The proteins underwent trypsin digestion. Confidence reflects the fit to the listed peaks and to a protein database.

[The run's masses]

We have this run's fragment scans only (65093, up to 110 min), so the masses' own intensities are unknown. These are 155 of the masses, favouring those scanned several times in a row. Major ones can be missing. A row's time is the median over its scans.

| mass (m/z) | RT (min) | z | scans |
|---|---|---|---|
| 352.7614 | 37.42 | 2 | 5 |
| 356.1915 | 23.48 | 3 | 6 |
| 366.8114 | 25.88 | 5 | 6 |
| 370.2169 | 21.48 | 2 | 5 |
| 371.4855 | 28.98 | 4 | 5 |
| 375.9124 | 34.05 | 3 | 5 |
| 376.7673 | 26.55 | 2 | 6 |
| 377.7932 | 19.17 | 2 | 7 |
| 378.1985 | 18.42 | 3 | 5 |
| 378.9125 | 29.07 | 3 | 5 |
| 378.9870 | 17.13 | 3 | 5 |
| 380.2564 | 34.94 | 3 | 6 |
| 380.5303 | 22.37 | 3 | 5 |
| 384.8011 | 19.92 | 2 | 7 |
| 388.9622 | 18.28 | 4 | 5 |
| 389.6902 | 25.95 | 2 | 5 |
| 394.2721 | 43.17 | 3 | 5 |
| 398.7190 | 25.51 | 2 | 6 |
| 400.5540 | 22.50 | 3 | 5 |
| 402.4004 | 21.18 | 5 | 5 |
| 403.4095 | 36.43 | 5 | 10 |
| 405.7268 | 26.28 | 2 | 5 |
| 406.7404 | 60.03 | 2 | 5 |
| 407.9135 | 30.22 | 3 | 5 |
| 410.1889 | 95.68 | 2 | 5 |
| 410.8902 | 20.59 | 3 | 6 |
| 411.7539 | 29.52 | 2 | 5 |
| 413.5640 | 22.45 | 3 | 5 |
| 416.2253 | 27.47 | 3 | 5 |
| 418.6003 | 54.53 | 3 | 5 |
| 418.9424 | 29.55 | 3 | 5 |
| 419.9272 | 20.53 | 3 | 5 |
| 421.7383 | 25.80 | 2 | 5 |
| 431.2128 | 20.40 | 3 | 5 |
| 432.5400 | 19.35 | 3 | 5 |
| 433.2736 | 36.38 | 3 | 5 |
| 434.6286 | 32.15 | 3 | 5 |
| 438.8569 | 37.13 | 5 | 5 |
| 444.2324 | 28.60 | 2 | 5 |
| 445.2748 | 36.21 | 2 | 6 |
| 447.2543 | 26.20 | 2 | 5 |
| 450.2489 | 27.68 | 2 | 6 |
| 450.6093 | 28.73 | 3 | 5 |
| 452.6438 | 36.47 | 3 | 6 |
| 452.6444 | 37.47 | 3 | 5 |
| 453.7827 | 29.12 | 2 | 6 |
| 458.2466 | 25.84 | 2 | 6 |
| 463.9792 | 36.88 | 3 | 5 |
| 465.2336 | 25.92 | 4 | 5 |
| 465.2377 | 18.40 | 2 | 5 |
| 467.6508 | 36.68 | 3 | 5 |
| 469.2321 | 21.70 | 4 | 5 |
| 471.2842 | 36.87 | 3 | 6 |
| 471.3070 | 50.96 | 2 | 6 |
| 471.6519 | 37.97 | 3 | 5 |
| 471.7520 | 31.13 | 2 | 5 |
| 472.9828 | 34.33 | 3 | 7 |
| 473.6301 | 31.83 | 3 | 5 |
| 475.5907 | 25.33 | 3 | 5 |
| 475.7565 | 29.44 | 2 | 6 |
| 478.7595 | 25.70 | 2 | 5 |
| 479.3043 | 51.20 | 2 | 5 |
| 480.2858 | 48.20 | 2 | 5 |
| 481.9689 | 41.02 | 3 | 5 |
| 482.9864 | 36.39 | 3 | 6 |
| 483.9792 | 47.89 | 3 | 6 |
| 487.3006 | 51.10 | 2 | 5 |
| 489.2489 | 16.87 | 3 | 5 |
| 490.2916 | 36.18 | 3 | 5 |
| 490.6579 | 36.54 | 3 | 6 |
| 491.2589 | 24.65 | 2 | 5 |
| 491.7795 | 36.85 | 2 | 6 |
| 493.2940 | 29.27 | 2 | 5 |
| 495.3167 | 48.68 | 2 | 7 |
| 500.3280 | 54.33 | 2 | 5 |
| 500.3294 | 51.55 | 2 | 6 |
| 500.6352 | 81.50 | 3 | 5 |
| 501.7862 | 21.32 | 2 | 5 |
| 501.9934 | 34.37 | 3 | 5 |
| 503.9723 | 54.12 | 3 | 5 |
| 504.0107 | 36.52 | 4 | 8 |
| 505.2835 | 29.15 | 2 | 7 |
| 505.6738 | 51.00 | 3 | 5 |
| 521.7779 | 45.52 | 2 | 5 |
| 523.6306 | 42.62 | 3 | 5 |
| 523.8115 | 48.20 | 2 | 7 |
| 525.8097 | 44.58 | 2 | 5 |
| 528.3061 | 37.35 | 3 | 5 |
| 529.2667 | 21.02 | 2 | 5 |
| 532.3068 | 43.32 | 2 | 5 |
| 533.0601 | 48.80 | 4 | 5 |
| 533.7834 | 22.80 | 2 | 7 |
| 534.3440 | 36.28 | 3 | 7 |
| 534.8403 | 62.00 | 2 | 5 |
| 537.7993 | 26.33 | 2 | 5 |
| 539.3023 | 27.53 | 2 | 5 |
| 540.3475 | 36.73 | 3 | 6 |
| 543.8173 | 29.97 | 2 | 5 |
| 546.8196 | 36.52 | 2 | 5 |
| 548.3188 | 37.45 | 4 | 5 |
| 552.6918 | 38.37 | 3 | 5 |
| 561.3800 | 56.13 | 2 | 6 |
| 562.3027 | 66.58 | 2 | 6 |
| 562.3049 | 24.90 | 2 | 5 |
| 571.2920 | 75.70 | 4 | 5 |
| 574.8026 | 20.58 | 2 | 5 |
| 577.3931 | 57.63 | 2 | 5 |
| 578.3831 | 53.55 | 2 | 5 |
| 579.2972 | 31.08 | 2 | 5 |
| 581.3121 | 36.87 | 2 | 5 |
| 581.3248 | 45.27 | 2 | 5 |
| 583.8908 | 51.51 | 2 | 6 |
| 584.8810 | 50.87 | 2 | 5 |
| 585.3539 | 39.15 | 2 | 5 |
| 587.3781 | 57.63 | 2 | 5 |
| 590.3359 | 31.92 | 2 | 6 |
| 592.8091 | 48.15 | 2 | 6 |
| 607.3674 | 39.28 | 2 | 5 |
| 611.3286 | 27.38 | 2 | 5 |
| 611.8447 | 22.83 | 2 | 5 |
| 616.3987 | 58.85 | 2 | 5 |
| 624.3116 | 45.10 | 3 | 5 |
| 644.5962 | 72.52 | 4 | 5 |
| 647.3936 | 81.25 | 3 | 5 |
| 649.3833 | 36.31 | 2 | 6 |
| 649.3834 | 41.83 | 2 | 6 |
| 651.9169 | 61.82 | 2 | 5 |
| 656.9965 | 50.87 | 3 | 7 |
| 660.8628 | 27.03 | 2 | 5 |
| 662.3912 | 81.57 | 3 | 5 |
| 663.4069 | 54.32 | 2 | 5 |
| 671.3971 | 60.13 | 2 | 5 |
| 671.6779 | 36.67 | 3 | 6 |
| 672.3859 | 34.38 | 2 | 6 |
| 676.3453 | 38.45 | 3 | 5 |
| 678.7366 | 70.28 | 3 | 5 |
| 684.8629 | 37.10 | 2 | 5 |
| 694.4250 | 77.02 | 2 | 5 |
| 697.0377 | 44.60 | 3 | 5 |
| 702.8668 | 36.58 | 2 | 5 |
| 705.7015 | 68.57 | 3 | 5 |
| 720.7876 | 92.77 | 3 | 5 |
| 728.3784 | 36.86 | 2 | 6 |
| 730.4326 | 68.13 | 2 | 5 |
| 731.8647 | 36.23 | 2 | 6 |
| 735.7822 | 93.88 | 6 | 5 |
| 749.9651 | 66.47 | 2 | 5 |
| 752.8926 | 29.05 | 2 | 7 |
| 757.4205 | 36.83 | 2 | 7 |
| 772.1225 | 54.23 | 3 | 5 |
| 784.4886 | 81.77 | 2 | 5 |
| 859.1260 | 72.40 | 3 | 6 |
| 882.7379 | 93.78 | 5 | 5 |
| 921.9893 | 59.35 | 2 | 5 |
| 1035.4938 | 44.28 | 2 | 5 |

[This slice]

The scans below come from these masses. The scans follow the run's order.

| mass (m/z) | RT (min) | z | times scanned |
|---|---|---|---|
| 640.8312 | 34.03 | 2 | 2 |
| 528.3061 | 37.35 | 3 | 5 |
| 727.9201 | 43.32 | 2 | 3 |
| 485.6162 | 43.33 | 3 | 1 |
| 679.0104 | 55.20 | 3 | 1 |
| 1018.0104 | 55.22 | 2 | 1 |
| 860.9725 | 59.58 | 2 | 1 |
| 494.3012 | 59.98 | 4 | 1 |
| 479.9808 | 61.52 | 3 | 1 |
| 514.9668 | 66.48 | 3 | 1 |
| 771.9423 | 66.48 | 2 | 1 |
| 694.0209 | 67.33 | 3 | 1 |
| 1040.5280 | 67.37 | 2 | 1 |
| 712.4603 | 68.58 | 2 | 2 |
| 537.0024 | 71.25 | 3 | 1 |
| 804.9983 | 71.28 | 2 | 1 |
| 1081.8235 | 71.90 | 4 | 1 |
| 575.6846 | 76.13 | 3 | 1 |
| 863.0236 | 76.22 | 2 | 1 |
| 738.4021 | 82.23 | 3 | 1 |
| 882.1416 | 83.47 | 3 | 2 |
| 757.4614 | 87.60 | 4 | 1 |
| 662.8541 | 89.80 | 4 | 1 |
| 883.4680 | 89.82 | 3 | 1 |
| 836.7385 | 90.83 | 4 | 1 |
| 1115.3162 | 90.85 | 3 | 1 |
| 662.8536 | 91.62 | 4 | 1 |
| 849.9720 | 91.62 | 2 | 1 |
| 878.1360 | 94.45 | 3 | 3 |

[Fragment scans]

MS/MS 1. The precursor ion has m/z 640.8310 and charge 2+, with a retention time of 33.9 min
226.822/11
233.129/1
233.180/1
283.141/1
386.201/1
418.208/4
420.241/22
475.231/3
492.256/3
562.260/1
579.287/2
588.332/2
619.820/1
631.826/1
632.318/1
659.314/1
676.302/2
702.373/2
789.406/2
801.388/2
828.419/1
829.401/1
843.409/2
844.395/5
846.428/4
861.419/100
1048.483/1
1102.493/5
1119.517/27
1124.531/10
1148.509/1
Annotated peaks: [(492.256, "y4"), (579.287, "y5"), (861.419, "y8"), (420.241, "b1"), (588.332, "b3"), (702.373, "b4"), (789.406, "b5"), (846.428, "b6"), (418.208, "y3-NH3"), (475.231, "y4-NH3"), (562.260, "y5-NH3"), (676.302, "y6-NH3"), (843.409, "y8-H2O"), (844.395, "y8-NH3"), (828.419, "b6-H2O"), (829.401, "b6-NH3"), (631.826, "prec-H2O(2+)"), (632.318, "prec-NH3(2+)"), (283.141, "internal PAN")]
Possible peptides:
- [TMTpro]-DPANSGPYR 99%

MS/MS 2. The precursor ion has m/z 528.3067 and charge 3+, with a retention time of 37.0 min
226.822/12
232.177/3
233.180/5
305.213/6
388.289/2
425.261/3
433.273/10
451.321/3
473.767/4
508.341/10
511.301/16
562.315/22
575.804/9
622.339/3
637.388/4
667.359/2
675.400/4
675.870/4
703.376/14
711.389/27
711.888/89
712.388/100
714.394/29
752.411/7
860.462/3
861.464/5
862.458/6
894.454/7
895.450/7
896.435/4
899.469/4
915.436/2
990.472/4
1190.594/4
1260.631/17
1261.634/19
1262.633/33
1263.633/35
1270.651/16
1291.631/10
Annotated peaks: [(451.321, "y1"), (508.341, "y2"), (637.388, "y3"), (752.411, "y4"), (511.301, "y6(2+)"), (433.273, "b1"), (562.315, "b2"), (675.400, "b3"), (473.767, "b5(2+)"), (305.213, "tag ion")]
Possible peptides:
- [TMTpro]-QELRDEGK[TMTpro] 90%

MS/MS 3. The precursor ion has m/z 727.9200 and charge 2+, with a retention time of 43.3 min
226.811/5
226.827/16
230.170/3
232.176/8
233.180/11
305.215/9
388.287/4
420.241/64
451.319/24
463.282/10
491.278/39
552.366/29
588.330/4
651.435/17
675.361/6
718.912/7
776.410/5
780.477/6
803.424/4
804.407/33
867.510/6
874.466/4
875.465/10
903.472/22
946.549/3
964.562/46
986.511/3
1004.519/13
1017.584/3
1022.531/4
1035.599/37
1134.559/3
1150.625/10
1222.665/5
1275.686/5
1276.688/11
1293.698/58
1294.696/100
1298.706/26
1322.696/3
Annotated peaks: [(451.319, "y1"), (552.366, "y2"), (651.435, "y3"), (780.477, "y4"), (867.510, "y5"), (964.562, "y6"), (1035.599, "y7"), (420.241, "b1"), (491.278, "b2"), (588.330, "b3"), (675.361, "b4"), (804.407, "b5"), (903.472, "b6"), (1004.519, "b7"), (946.549, "y6-H2O"), (1017.584, "y7-H2O"), (986.511, "b7-H2O"), (463.282, "a2"), (776.410, "a5"), (718.912, "prec-H2O(2+)"), (305.215, "tag ion")]
Possible peptides:
- [TMTpro]-DAPSEVTK[TMTpro] 99%

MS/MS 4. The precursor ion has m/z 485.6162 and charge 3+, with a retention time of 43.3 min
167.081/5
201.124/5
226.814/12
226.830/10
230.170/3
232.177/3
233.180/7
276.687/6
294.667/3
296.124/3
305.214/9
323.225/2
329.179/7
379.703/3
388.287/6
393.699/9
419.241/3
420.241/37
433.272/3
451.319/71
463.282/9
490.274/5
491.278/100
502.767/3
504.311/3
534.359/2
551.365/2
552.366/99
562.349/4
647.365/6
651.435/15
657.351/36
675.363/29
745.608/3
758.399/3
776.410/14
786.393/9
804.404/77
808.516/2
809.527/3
Same neutral mass as scan 3, in a different charge state and at about the same time. Shared peaks include scan 3's b1, b2, b4, b5, y1, y2 and y3.
Annotated peaks: [(451.319, "y1"), (552.366, "y2"), (276.687, "y2(2+)"), (651.435, "y3"), (420.241, "b1"), (491.278, "b2"), (675.363, "b4"), (804.404, "b5"), (534.359, "y2-H2O"), (657.351, "b4-H2O"), (786.393, "b5-H2O"), (463.282, "a2"), (647.365, "a4"), (776.410, "a5"), (201.124, "internal VT"), (305.214, "tag ion")]
Possible peptides:
- [TMTpro]-DAPSEVTK[TMTpro] 99%

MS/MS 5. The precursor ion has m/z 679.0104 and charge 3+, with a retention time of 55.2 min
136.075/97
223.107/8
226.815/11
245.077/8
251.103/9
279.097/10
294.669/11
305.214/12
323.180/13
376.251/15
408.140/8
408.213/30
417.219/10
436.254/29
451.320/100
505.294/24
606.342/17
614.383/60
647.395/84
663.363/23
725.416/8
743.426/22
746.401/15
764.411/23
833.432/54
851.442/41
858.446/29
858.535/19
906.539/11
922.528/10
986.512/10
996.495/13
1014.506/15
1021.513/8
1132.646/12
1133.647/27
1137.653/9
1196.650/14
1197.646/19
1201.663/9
Annotated peaks: [(451.320, "y1"), (614.383, "y2"), (743.426, "y3"), (858.446, "y4"), (1021.513, "y5"), (376.251, "b1"), (505.294, "b2"), (606.342, "b3"), (663.363, "b4"), (764.411, "b5"), (851.442, "b6"), (1014.506, "b7"), (725.416, "y3-H2O"), (746.401, "b5-H2O"), (833.432, "b6-H2O"), (996.495, "b7-H2O"), (986.512, "a7"), (223.107, "internal SY-CO"), (245.077, "internal DE"), (251.103, "internal SY"), (279.097, "internal YD"), (408.140, "internal YDE"), (136.075, "immonium Y"), (305.214, "tag ion")]
Possible peptides:
- [TMTpro]-AETGTSYYDEYK[TMTpro] 99%

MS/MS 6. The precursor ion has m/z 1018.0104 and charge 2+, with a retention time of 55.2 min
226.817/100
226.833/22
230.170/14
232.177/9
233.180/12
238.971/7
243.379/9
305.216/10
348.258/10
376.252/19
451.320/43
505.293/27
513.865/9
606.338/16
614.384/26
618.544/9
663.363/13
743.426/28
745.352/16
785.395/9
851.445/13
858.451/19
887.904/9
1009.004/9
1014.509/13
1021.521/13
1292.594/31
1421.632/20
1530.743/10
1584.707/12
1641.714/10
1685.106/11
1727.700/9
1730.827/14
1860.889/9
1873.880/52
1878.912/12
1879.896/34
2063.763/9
The same neutral mass as scan 5, at another charge and at about the same time. The peaks in common include that scan's b4, b6, b7, y1, y2, y3, y4 and y5.
Annotated peaks: [(451.320, "y1"), (614.384, "y2"), (743.426, "y3"), (858.451, "y4"), (1021.521, "y5"), (1530.743, "y10"), (376.252, "b1"), (505.293, "b2"), (606.338, "b3"), (663.363, "b4"), (851.445, "b6"), (1014.509, "b7"), (1292.594, "b9"), (1421.632, "b10"), (1584.707, "b11"), (348.258, "a1"), (1009.004, "prec-H2O(2+)"), (305.216, "tag ion")]
Possible peptides:
- [TMTpro]-AETGTSYYDEYK[TMTpro] 99%

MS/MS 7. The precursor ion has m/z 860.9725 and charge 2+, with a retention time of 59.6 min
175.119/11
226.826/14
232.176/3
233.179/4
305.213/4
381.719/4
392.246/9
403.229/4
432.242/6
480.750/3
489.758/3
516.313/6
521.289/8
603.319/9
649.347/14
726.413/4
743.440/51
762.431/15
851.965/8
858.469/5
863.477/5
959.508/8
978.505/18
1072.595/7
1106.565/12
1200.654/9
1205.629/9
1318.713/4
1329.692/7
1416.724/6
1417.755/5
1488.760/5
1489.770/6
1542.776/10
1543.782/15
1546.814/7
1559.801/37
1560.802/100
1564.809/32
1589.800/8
Annotated peaks: [(175.119, "y1"), (403.229, "y3"), (516.313, "y4"), (743.440, "y6"), (858.469, "y7"), (959.508, "y8"), (1072.595, "y9"), (1200.654, "y10"), (1329.692, "y11"), (392.246, "b1"), (521.289, "b2"), (649.347, "b3"), (762.431, "b4"), (863.477, "b5"), (978.505, "b6"), (1106.565, "b7"), (1205.629, "b8"), (1318.713, "b9"), (1546.814, "b11"), (726.413, "y6-NH3"), (851.965, "prec-H2O(2+)"), (305.213, "tag ion")]
Possible peptides:
- [TMTpro]-SEQLTDQVLVER 99%

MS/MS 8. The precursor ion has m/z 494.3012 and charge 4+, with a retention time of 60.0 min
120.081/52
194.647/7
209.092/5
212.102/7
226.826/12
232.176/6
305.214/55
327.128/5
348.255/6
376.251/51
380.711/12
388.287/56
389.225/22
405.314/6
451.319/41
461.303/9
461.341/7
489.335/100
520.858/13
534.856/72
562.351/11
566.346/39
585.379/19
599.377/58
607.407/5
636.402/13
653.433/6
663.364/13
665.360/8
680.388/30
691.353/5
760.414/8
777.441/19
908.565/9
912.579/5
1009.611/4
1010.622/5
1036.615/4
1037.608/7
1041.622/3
Annotated peaks: [(451.319, "y1"), (566.346, "y2"), (680.388, "y3"), (777.441, "y4"), (389.225, "y4(2+)"), (376.251, "b1"), (489.335, "b2"), (636.402, "b3"), (534.856, "b4(2+)"), (599.377, "b5(2+)"), (663.364, "y3-NH3"), (760.414, "y4-NH3"), (380.711, "y4-NH3(2+)"), (348.255, "a1"), (461.341, "a2"), (212.102, "internal PN"), (327.128, "internal PND"), (562.351, "internal K[TMTpro]E"), (120.081, "immonium F"), (305.214, "tag ion")]
Possible peptides:
- [TMTpro]-ALFK[TMTpro]EPNDK[TMTpro] 99%

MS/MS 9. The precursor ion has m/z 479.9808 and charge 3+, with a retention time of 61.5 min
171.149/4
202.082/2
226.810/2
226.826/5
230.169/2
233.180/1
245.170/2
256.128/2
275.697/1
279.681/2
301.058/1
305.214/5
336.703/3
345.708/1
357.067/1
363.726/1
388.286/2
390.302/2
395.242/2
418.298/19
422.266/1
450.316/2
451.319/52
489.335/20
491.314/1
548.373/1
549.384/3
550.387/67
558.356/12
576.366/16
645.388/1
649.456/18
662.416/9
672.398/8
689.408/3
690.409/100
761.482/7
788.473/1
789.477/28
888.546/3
Annotated peaks: [(451.319, "y1"), (550.387, "y2"), (275.697, "y2(2+)"), (649.456, "y3"), (418.298, "b1"), (489.335, "b2"), (576.366, "b3"), (690.409, "b4"), (789.477, "b5"), (888.546, "b6"), (558.356, "b3-H2O"), (672.398, "b4-H2O"), (390.302, "a1"), (548.373, "a3"), (662.416, "a4"), (761.482, "a5"), (202.082, "internal SN"), (305.214, "tag ion")]
Possible peptides:
- [TMTpro]-LASNVVVK[TMTpro] 99%

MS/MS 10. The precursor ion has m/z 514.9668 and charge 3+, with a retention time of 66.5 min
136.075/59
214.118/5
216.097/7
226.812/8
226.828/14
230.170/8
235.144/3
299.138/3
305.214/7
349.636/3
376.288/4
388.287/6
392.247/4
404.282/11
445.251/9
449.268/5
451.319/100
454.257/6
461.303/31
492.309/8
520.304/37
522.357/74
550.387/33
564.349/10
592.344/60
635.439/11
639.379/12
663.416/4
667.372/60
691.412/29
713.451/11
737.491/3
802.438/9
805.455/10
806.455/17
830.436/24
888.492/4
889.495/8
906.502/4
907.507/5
Annotated peaks: [(451.319, "y1"), (550.387, "y2"), (713.451, "y3"), (392.247, "b1"), (449.268, "b2"), (520.304, "b3"), (667.372, "b4"), (830.436, "b5"), (492.309, "a3"), (639.379, "a4"), (802.438, "a5"), (136.075, "immonium Y"), (305.214, "tag ion")]
Possible peptides:
- [TMTpro]-SGAFYYVK[TMTpro] 99%
Likely interfering peptide: [TMTpro]-VGMVNTLAK[TMTpro]/3 at m/z 514.32, with b2 461.303, y2 522.357, b3 592.344, y3 635.439, b4 691.412, b5 805.455, b6 906.502

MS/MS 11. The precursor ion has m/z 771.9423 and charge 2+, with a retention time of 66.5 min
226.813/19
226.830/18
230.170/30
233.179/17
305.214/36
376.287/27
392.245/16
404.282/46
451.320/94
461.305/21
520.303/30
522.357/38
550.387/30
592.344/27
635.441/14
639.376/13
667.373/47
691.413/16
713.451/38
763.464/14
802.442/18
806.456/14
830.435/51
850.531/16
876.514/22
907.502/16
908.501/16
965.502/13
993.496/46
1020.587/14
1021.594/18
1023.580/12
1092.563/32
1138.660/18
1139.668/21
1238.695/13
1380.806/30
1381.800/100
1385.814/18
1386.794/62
The same neutral mass as scan 10, at another charge and at about the same time. The peaks in common include that scan's b1, b3, b4, b5, y1, y2 and y3.
Annotated peaks: [(451.320, "y1"), (550.387, "y2"), (713.451, "y3"), (876.514, "y4"), (1023.580, "y5"), (392.245, "b1"), (520.303, "b3"), (667.373, "b4"), (830.435, "b5"), (993.496, "b6"), (1092.563, "b7"), (639.376, "a4"), (802.442, "a5"), (965.502, "a6"), (305.214, "tag ion")]
Possible peptides:
- [TMTpro]-SGAFYYVK[TMTpro] 99%
Likely interfering peptide: [TMTpro]-VGMVNTLAK[TMTpro]/2 at m/z 770.97, with b2 461.305, y2 522.357, b3 592.344, y3 635.441, b4 691.413, y5 850.531

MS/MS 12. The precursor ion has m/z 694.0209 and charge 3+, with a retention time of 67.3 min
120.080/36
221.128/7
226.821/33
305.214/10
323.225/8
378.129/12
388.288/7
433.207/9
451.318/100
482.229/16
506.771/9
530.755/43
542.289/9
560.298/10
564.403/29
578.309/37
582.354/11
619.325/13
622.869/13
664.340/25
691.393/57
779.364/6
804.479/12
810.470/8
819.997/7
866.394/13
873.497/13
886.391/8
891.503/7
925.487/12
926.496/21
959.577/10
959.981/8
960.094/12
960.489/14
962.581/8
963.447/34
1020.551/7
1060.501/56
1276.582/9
Annotated peaks: [(664.340, "y5"), (779.364, "y6"), (866.394, "y7"), (963.447, "y8"), (482.229, "y8(2+)"), (1060.501, "y9"), (530.755, "y9(2+)"), (1276.582, "y11"), (578.309, "b3"), (691.393, "b4"), (804.479, "b5"), (891.503, "b6"), (1020.551, "b7"), (560.298, "b3-H2O"), (873.497, "b6-H2O"), (120.080, "immonium F"), (305.214, "tag ion")]
Possible peptides:
- [TMTpro]-DGTLISEPPSDFQVDR 99%

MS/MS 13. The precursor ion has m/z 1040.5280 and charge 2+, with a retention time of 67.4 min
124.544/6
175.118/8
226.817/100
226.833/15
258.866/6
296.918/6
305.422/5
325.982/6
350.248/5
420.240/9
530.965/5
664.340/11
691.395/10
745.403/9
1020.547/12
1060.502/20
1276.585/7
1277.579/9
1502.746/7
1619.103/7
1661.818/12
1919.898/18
Same neutral mass as scan 12, at another charge and at about the same time. The peaks in common include that scan's b4, b7, y5, y9 and y11.
Annotated peaks: [(175.118, "y1"), (664.340, "y5"), (1060.502, "y9"), (1276.585, "y11"), (1502.746, "y13"), (420.240, "b1"), (691.395, "b4"), (1020.547, "b7"), (1277.579, "y11 isotope")]
Possible peptides:
- [TMTpro]-DGTLISEPPSDFQVDR 90%

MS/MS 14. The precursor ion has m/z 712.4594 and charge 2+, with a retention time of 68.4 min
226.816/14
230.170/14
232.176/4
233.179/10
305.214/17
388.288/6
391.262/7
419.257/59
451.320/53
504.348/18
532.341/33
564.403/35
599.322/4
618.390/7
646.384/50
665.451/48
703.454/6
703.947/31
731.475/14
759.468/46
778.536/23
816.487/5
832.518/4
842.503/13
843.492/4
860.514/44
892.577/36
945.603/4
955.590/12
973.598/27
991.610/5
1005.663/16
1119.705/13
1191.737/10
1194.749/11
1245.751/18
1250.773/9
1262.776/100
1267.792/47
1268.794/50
Annotated peaks: [(451.320, "y1"), (564.403, "y2"), (665.451, "y3"), (778.536, "y4"), (892.577, "y5"), (1005.663, "y6"), (419.257, "b1"), (532.341, "b2"), (646.384, "b3"), (759.468, "b4"), (860.514, "b5"), (973.598, "b6"), (842.503, "b5-H2O"), (843.492, "b5-NH3"), (955.590, "b6-H2O"), (391.262, "a1"), (504.348, "a2"), (618.390, "a3"), (731.475, "a4"), (832.518, "a5"), (945.603, "a6"), (703.454, "prec-H2O(2+)"), (703.947, "prec-NH3(2+)"), (305.214, "tag ion")]
Possible peptides:
- [TMTpro]-NINLTLK[TMTpro] 99%

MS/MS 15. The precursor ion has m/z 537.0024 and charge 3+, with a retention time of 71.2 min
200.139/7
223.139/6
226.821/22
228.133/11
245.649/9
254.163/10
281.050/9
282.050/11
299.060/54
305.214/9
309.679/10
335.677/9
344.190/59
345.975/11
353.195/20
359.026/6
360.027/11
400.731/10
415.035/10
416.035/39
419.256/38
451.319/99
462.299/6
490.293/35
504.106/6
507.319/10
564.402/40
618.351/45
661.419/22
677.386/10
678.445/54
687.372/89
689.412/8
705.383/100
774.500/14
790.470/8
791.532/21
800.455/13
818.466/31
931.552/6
Annotated peaks: [(451.319, "y1"), (564.402, "y2"), (678.445, "y3"), (791.532, "y4"), (419.256, "b1"), (490.293, "b2"), (618.351, "b3"), (705.383, "b4"), (818.466, "b5"), (931.552, "b6"), (661.419, "y3-NH3"), (774.500, "y4-NH3"), (687.372, "b4-H2O"), (800.455, "b5-H2O"), (462.299, "a2"), (677.386, "a4"), (790.470, "a5"), (200.139, "internal LN-CO"), (228.133, "internal LN"), (305.214, "tag ion")]
Possible peptides:
- [TMTpro]-NAQSILNLK[TMTpro] 99%

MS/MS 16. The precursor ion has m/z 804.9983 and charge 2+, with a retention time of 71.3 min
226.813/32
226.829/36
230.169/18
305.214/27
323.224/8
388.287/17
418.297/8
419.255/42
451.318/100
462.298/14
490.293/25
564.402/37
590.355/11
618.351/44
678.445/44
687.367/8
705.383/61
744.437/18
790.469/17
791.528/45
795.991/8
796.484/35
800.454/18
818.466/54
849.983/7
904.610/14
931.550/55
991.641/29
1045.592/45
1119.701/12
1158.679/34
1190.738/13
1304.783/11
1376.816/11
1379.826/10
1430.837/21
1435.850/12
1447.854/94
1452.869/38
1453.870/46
Same neutral mass as scan 15, at another charge and at about the same time. The peaks in common include scan 15's b3, b4, b5, b6, y1, y2, y3 and y4.
Annotated peaks: [(451.318, "y1"), (564.402, "y2"), (678.445, "y3"), (791.528, "y4"), (904.610, "y5"), (991.641, "y6"), (1119.701, "y7"), (1190.738, "y8"), (419.255, "b1"), (490.293, "b2"), (618.351, "b3"), (705.383, "b4"), (818.466, "b5"), (931.550, "b6"), (1045.592, "b7"), (1158.679, "b8"), (687.367, "b4-H2O"), (800.454, "b5-H2O"), (462.298, "a2"), (590.355, "a3"), (790.469, "a5"), (795.991, "prec-H2O(2+)"), (796.484, "prec-NH3(2+)"), (305.214, "tag ion")]
Possible peptides:
- [TMTpro]-NAQSILNLK[TMTpro] 99%

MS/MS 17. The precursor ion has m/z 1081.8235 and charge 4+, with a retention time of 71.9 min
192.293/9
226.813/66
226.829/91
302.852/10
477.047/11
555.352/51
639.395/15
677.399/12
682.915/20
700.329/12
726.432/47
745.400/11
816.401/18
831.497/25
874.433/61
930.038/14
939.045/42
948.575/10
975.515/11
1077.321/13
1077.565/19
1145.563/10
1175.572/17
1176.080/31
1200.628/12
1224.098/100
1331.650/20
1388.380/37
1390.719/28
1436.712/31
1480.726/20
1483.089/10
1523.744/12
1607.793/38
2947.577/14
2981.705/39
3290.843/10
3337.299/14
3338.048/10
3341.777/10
Annotated peaks: [(975.515, "y9"), (1200.628, "y11"), (874.433, "y17(2+)"), (1175.572, "y23(2+)"), (1224.098, "y24(2+)"), (816.401, "y24(3+)"), (1331.650, "y26(2+)"), (1436.712, "y28(2+)"), (1523.744, "y30(2+)"), (1607.793, "y32(2+)"), (677.399, "b4"), (555.352, "b5(2+)"), (639.395, "b7(2+)"), (682.915, "b8(2+)"), (726.432, "b9(2+)"), (831.497, "b11(2+)"), (939.045, "b13(2+)"), (930.038, "b13-H2O(2+)"), (1077.321, "prec-NH3(4+)"), (1077.565, "prec-NH3(4+) isotope"), (1176.080, "y23(2+) isotope")]
Possible peptides:
- [TMTpro]-GMALK[TMTpro]PASSPISQPPVFSGDGGGGYRPQPPPPPMPSR selected as M+1 90%

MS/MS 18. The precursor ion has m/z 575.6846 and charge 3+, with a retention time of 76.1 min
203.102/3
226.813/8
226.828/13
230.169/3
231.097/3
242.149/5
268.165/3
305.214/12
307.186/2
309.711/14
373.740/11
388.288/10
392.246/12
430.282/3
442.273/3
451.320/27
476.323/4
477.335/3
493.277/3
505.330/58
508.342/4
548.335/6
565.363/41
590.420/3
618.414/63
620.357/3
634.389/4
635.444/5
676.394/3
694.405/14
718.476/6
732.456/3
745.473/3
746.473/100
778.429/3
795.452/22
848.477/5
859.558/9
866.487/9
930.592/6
Annotated peaks: [(451.320, "y1"), (565.363, "y2"), (694.405, "y3"), (795.452, "y4"), (866.487, "y5"), (392.246, "b1"), (505.330, "b2"), (618.414, "b3"), (746.473, "b4"), (859.558, "b5"), (930.592, "b6"), (548.335, "y2-NH3"), (676.394, "y3-H2O"), (778.429, "y4-NH3"), (848.477, "y5-H2O"), (477.335, "a2"), (590.420, "a3"), (718.476, "a4"), (203.102, "internal TE-CO"), (231.097, "internal TE"), (242.149, "internal LQ"), (305.214, "tag ion")]
Possible peptides:
- [TMTpro]-SLLQIATENK[TMTpro] 99%

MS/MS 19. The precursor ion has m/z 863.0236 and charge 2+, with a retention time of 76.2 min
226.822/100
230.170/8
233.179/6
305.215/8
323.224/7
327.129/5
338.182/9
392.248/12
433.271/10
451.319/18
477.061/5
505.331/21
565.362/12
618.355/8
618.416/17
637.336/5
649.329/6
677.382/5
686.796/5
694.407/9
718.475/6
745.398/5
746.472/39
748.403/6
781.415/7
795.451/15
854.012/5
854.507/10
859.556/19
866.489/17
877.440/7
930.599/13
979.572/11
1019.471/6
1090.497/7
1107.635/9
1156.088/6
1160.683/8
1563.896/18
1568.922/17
Same neutral mass as scan 18, in a different charge state and at about the same time. Recurring here: scan 18's b4, b5, b6, y1, y2, y3, y4 and y5.
Annotated peaks: [(451.319, "y1"), (565.362, "y2"), (694.407, "y3"), (795.451, "y4"), (866.489, "y5"), (979.572, "y6"), (1107.635, "y7"), (392.248, "b1"), (505.331, "b2"), (618.416, "b3"), (746.472, "b4"), (859.556, "b5"), (930.599, "b6"), (1160.683, "b8"), (677.382, "y3-NH3"), (718.475, "a4"), (854.012, "prec-H2O(2+)"), (854.507, "prec-NH3(2+)"), (305.215, "tag ion")]
Possible peptides:
- [TMTpro]-SLLQIATENK[TMTpro] 99%

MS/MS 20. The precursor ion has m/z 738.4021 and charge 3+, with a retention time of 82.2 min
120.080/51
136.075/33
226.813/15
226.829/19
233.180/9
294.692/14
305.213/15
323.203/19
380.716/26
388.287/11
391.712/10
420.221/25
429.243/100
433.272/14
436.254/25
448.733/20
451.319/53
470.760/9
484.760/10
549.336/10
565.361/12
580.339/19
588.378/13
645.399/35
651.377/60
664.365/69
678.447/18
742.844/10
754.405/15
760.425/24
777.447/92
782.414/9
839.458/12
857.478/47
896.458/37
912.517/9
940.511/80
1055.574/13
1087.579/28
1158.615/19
Annotated peaks: [(451.319, "y1"), (588.378, "y2"), (294.692, "y2(2+)"), (645.399, "y3"), (323.203, "y3(2+)"), (760.425, "y4"), (380.716, "y4(2+)"), (857.478, "y5"), (429.243, "y5(2+)"), (1055.574, "y7"), (436.254, "b1"), (549.336, "b2"), (664.365, "b3"), (777.447, "b4"), (940.511, "b5"), (1087.579, "b6"), (1158.615, "b7"), (470.760, "y6-H2O(2+)"), (912.517, "a5"), (120.080, "immonium F"), (136.075, "immonium Y"), (305.213, "tag ion")]
Possible peptides:
- [TMTpro]-MIDLYFAPTPN[Deamidated]GHK[TMTpro] 99%

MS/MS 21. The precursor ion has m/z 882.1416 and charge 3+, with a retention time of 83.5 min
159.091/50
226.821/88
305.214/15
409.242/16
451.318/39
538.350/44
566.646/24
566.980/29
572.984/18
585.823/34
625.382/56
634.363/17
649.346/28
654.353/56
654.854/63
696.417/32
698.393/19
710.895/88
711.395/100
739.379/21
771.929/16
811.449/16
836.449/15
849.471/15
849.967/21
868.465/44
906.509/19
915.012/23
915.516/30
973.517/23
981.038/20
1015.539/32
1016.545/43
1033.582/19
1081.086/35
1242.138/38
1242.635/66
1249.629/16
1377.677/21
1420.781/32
Annotated peaks: [(973.517, "y9"), (1249.629, "y11"), (1377.677, "y13"), (634.363, "b5(2+)"), (698.393, "b7(2+)"), (771.929, "b8(2+)"), (836.449, "b9(2+)"), (654.353, "b6-NH3(2+)"), (159.091, "immonium W"), (305.214, "tag ion"), (654.854, "b6-NH3(2+) isotope")]
Possible peptides:
- [TMTpro]-SK[TMTpro]QWEGAFEGLTAGVNWR 60%
Likely interfering peptide: [TMTpro]-ATGDIATVHHLPPTLMAQWYFGDASSK[TMTpro]/4 at m/z 881.46, with y1 451.318, y2 538.350, y3 625.382, b4 649.346, y4 696.417, y5 811.449, y6 868.465, y7 1015.539, b8 1033.582, b11 1420.781

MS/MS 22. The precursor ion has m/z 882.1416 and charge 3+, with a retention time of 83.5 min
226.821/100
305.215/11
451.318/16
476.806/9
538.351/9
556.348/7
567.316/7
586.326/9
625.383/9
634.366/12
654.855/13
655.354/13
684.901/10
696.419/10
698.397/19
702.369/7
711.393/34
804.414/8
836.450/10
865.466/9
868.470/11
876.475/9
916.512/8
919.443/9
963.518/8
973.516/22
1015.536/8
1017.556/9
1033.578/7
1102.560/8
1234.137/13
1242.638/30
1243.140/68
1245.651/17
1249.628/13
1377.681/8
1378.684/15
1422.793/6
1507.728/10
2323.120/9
Annotated peaks: [(702.369, "y6"), (973.516, "y9"), (1102.560, "y10"), (1249.628, "y11"), (1377.681, "y13"), (476.806, "b3(2+)"), (634.366, "b5(2+)"), (698.397, "b7(2+)"), (836.450, "b9(2+)"), (963.518, "b12-NH3(2+)"), (305.215, "tag ion")]
Possible peptides:
- [TMTpro]-SK[TMTpro]QWEGAFEGLTAGVNWR 90%
Likely interfering peptide: [TMTpro]-ATGDIATVHHLPPTLMAQWYFGDASSK[TMTpro]/4 at m/z 881.46, with y1 451.318, y2 538.351, y3 625.383, y4 696.419, y6 868.470, y7 1015.536, b8 1033.578

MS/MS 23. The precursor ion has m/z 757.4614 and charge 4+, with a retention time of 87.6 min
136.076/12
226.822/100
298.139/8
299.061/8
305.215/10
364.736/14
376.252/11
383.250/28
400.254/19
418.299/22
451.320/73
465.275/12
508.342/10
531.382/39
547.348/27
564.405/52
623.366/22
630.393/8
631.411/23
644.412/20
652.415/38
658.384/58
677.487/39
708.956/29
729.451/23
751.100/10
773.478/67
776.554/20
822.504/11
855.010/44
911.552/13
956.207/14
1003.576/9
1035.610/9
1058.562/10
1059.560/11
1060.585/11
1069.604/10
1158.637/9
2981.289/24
Annotated peaks: [(451.320, "y1"), (564.405, "y2"), (677.487, "y3"), (776.554, "y4"), (418.299, "b1"), (547.348, "b4(2+)"), (652.415, "b6(2+)"), (708.956, "b7(2+)"), (773.478, "b8(2+)"), (855.010, "b9(2+)"), (911.552, "b10(2+)"), (1069.604, "b13(2+)"), (1003.576, "b12-NH3(2+)"), (136.076, "immonium Y"), (305.215, "tag ion")]
Possible peptides:
- [TMTpro]-LNK[TMTpro]EPIIEYLNSN[Deamidated]IVLLK[TMTpro] 50%
- [TMTpro]-LNK[TMTpro]EPIIEYLN[Deamidated]SNIVLLK[TMTpro] 35%

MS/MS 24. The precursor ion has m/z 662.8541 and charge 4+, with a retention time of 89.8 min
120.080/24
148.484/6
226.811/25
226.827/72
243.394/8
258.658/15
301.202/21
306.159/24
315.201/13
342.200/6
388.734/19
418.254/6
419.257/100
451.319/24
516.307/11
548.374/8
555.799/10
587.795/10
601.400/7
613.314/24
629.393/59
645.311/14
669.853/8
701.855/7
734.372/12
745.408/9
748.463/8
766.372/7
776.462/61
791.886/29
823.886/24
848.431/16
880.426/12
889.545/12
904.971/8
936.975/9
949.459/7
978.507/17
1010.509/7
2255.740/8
Annotated peaks: [(306.159, "y2"), (587.795, "y7(2+)"), (645.311, "y8(2+)"), (701.855, "y9(2+)"), (766.372, "y10(2+)"), (823.886, "y11(2+)"), (880.426, "y12(2+)"), (936.975, "y13(2+)"), (1010.509, "y14(2+)"), (419.257, "b1"), (516.307, "b2"), (629.393, "b3"), (776.462, "b4"), (889.545, "b5"), (555.799, "y7-CH4SO(2+)"), (613.314, "y8-CH4SO(2+)"), (669.853, "y9-CH4SO(2+)"), (734.372, "y10-CH4SO(2+)"), (791.886, "y11-CH4SO(2+)"), (848.431, "y12-CH4SO(2+)"), (904.971, "y13-CH4SO(2+)"), (978.507, "y14-CH4SO(2+)"), (601.400, "a3"), (748.463, "a4"), (342.200, "internal LLD"), (120.080, "immonium F")]
Possible peptides:
- [TMTpro]-NPLFLLDEIDK[TMTpro]M[Oxidation]SSDMR 95%

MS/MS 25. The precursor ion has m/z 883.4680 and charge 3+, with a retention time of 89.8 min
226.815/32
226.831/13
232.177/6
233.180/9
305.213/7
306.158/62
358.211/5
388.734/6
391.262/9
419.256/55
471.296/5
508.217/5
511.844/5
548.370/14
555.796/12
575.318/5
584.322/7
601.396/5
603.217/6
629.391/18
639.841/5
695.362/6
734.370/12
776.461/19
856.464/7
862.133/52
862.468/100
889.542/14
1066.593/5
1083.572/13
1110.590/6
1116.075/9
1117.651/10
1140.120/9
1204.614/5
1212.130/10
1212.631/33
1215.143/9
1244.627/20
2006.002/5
The same neutral mass as scan 24, at another charge and at about the same time. Shared peaks include that scan's b1, b3, b4, b5 and y2.
Annotated peaks: [(306.158, "y2"), (508.217, "y4"), (419.256, "b1"), (629.391, "b3"), (776.461, "b4"), (889.542, "b5"), (1117.651, "b7"), (1110.590, "y7-CH4SO"), (391.262, "a1"), (601.396, "a3"), (862.133, "prec-CH4SO(3+)"), (358.211, "internal PLF"), (471.296, "internal PLFL"), (305.213, "tag ion"), (862.468, "prec-CH4SO(3+) isotope")]
Possible peptides:
- [TMTpro]-NPLFLLDEIDK[TMTpro]M[Oxidation]SSDMR 90%

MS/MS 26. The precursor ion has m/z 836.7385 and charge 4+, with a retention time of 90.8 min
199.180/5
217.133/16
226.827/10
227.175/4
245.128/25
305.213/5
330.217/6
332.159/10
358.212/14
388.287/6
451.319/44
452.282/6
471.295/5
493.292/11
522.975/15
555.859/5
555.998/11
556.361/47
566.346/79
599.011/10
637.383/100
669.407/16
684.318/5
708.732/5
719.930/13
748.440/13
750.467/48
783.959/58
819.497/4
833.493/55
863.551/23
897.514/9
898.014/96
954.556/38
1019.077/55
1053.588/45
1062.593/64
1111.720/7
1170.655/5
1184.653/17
Annotated peaks: [(451.319, "y1"), (566.346, "y2"), (637.383, "y3"), (750.467, "y4"), (863.551, "y5"), (452.282, "b1"), (1111.720, "b4"), (556.361, "b4(2+)"), (669.407, "b6(2+)"), (719.930, "b7(2+)"), (748.440, "b8(2+)"), (783.959, "b9(2+)"), (833.493, "b10(2+)"), (898.014, "b11(2+)"), (954.556, "b12(2+)"), (1019.077, "b13(2+)"), (1062.593, "b14(2+)"), (1184.653, "b16(2+)"), (1053.588, "b14-H2O(2+)"), (199.180, "internal IL-CO"), (217.133, "internal PF-CO"), (227.175, "internal IL"), (245.128, "internal PF"), (332.159, "internal SPF"), (358.212, "internal PFI"), (471.295, "internal PFIL"), (305.213, "tag ion")]
Possible peptides:
- [TMTpro]-FINK[TMTpro]PETGAVELESPFILLADK[TMTpro] 99%

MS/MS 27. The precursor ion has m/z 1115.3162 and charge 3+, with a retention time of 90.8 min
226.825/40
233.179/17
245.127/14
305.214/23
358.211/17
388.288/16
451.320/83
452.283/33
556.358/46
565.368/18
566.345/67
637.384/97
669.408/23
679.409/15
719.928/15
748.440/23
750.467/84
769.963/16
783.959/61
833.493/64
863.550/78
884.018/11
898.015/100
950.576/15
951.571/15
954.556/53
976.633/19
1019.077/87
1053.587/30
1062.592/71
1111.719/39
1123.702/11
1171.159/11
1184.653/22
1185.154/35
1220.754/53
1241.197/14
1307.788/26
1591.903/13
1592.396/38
The same neutral mass as scan 26, at another charge and at about the same time. The peaks in common include scan 26's b13(2+), b14(2+), b16(2+), y1, y2, y3, y4 and y5.
Annotated peaks: [(451.320, "y1"), (566.345, "y2"), (637.384, "y3"), (750.467, "y4"), (863.550, "y5"), (976.633, "y6"), (1123.702, "y7"), (1220.754, "y8"), (1307.788, "y9"), (452.283, "b1"), (565.368, "b2"), (679.409, "b3"), (1111.719, "b4"), (556.358, "b4(2+)"), (669.408, "b6(2+)"), (719.928, "b7(2+)"), (748.440, "b8(2+)"), (783.959, "b9(2+)"), (833.493, "b10(2+)"), (898.015, "b11(2+)"), (954.556, "b12(2+)"), (1019.077, "b13(2+)"), (1062.592, "b14(2+)"), (1184.653, "b16(2+)"), (1241.197, "b17(2+)"), (1053.587, "b14-H2O(2+)"), (245.127, "internal PF"), (358.211, "internal PFI"), (305.214, "tag ion"), (1185.154, "b16(2+) isotope")]
Possible peptides:
- [TMTpro]-FINK[TMTpro]PETGAVELESPFILLADK[TMTpro] 99%

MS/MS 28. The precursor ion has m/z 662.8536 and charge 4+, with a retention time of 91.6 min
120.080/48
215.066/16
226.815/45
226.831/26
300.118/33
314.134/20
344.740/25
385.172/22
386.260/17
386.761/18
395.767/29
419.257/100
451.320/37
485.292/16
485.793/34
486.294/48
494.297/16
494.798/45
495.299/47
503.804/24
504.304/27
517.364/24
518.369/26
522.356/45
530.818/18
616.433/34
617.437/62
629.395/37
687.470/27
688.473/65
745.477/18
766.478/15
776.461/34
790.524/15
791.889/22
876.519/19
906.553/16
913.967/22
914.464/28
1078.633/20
Annotated peaks: [(419.257, "b1"), (629.395, "b3"), (776.461, "b4"), (120.080, "immonium F")]
Possible peptides:
- [TMTpro]-NPLFLLDEIDK[TMTpro]MSSDM[Oxidation]R 35%
- [TMTpro]-NPLFLLDEIDK[TMTpro]M[Oxidation]SSDMR 20%
These differ only in where the modification sits.

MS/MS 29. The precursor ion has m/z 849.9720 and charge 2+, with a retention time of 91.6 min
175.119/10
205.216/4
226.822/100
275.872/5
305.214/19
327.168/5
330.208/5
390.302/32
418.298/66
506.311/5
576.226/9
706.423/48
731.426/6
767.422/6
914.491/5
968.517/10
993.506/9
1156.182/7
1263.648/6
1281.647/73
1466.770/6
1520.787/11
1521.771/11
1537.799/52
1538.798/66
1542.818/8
Annotated peaks: [(175.119, "y1"), (506.311, "y4"), (706.423, "y6"), (968.517, "y8"), (1281.647, "y11"), (418.298, "b1"), (731.426, "b4"), (1263.648, "y11-H2O"), (390.302, "a1"), (576.226, "internal PSEFD"), (305.214, "tag ion")]
Possible peptides:
- [TMTpro]-LPSEFDLSAFLR 90%

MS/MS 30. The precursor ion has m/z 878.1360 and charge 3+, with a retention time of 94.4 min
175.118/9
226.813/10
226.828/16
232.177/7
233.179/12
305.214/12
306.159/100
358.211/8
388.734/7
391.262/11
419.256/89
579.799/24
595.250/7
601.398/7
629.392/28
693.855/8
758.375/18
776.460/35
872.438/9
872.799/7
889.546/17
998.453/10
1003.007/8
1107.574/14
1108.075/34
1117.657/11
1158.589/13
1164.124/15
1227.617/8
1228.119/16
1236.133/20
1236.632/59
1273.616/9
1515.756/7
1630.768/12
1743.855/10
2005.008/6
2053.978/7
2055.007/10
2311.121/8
Compared with scan 25, this peptide measures about 16.00 Da lighter. Recurring here: that scan's b1, b3, b4, b5, b7 and y2.
Annotated peaks: [(175.118, "y1"), (306.159, "y2"), (595.250, "y5"), (1158.589, "y7"), (579.799, "y7(2+)"), (1273.616, "y8"), (693.855, "y9(2+)"), (1515.756, "y10"), (758.375, "y10(2+)"), (1630.768, "y11"), (1743.855, "y12"), (872.438, "y12(2+)"), (1107.574, "y16(2+)"), (419.256, "b1"), (629.392, "b3"), (776.460, "b4"), (889.546, "b5"), (1117.657, "b7"), (1164.124, "b15(2+)"), (391.262, "a1"), (601.398, "a3"), (358.211, "internal PLF"), (305.214, "tag ion"), (1108.075, "y16(2+) isotope")]
Possible peptides:
- [TMTpro]-NPLFLLDEIDK[TMTpro]MSSDMR 99%

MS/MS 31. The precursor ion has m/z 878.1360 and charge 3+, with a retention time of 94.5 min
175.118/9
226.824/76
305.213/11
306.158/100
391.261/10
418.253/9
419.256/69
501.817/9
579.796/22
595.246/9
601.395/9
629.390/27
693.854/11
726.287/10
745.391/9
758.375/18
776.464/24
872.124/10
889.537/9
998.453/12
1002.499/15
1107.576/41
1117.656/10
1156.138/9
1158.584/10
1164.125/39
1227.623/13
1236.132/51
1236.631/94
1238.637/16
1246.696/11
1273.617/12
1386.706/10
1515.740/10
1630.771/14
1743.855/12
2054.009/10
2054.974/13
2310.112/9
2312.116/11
The same precursor as scan 30 and at about the same time. Shared peaks include that scan's y7(2+), y8, y9(2+), y10, y10(2+), y11, y12 and y16(2+).
Annotated peaks: [(175.118, "y1"), (306.158, "y2"), (595.246, "y5"), (726.287, "y6"), (1158.584, "y7"), (579.796, "y7(2+)"), (1273.617, "y8"), (1386.706, "y9"), (693.854, "y9(2+)"), (1515.740, "y10"), (758.375, "y10(2+)"), (1630.771, "y11"), (1743.855, "y12"), (1002.499, "y14(2+)"), (1107.576, "y16(2+)"), (419.256, "b1"), (629.390, "b3"), (776.464, "b4"), (889.537, "b5"), (1117.656, "b7"), (1246.696, "b8"), (1164.125, "b15(2+)"), (391.261, "a1"), (601.395, "a3"), (872.124, "prec-H2O(3+)"), (305.213, "tag ion")]
Possible peptides:
- [TMTpro]-NPLFLLDEIDK[TMTpro]MSSDMR 99%

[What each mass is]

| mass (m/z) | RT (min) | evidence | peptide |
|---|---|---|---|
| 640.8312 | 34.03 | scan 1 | [TMTpro]-DPANSGPYR |
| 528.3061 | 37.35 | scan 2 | [TMTpro]-QELRDEGK[TMTpro] |
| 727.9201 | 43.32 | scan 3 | [TMTpro]-DAPSEVTK[TMTpro] |
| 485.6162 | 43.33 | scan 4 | [TMTpro]-DAPSEVTK[TMTpro] |
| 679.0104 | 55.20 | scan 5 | [TMTpro]-AETGTSYYDEYK[TMTpro] |
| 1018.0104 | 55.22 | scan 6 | [TMTpro]-AETGTSYYDEYK[TMTpro] |
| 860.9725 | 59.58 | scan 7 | [TMTpro]-SEQLTDQVLVER |
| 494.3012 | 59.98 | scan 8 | [TMTpro]-ALFK[TMTpro]EPNDK[TMTpro] |
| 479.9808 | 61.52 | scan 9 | [TMTpro]-LASNVVVK[TMTpro] |
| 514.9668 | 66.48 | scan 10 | [TMTpro]-SGAFYYVK[TMTpro] |
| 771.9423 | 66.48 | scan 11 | [TMTpro]-SGAFYYVK[TMTpro] |
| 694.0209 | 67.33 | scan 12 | [TMTpro]-DGTLISEPPSDFQVDR |
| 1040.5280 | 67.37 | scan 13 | [TMTpro]-DGTLISEPPSDFQVDR |
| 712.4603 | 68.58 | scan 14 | [TMTpro]-NINLTLK[TMTpro] |
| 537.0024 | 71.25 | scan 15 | [TMTpro]-NAQSILNLK[TMTpro] |
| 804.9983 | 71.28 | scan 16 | [TMTpro]-NAQSILNLK[TMTpro] |
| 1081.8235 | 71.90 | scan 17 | [TMTpro]-GMALK[TMTpro]PASSPISQPPVFSGDGGGGYRPQPPPPPMPSR selected as M+1 |
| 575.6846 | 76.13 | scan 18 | [TMTpro]-SLLQIATENK[TMTpro] |
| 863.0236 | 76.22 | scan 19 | [TMTpro]-SLLQIATENK[TMTpro] |
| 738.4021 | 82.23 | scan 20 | [TMTpro]-MIDLYFAPTPN[Deamidated]GHK[TMTpro] |
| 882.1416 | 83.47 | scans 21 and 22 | [TMTpro]-SK[TMTpro]QWEGAFEGLTAGVNWR |
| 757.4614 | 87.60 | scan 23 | [TMTpro]-LNK[TMTpro]EPIIEYLNSN[Deamidated]IVLLK[TMTpro] (uncertain) |
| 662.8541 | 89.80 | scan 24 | [TMTpro]-NPLFLLDEIDK[TMTpro]M[Oxidation]SSDMR |
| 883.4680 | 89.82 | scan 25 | [TMTpro]-NPLFLLDEIDK[TMTpro]M[Oxidation]SSDMR |
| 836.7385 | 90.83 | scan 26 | [TMTpro]-FINK[TMTpro]PETGAVELESPFILLADK[TMTpro] |
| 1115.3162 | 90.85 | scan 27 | [TMTpro]-FINK[TMTpro]PETGAVELESPFILLADK[TMTpro] |
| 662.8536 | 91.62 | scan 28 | [TMTpro]-NPLFLLDEIDK[TMTpro]MSSDM[Oxidation]R (only a guess) |
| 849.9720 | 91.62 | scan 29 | [TMTpro]-LPSEFDLSAFLR |
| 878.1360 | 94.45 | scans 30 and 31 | [TMTpro]-NPLFLLDEIDK[TMTpro]MSSDMR |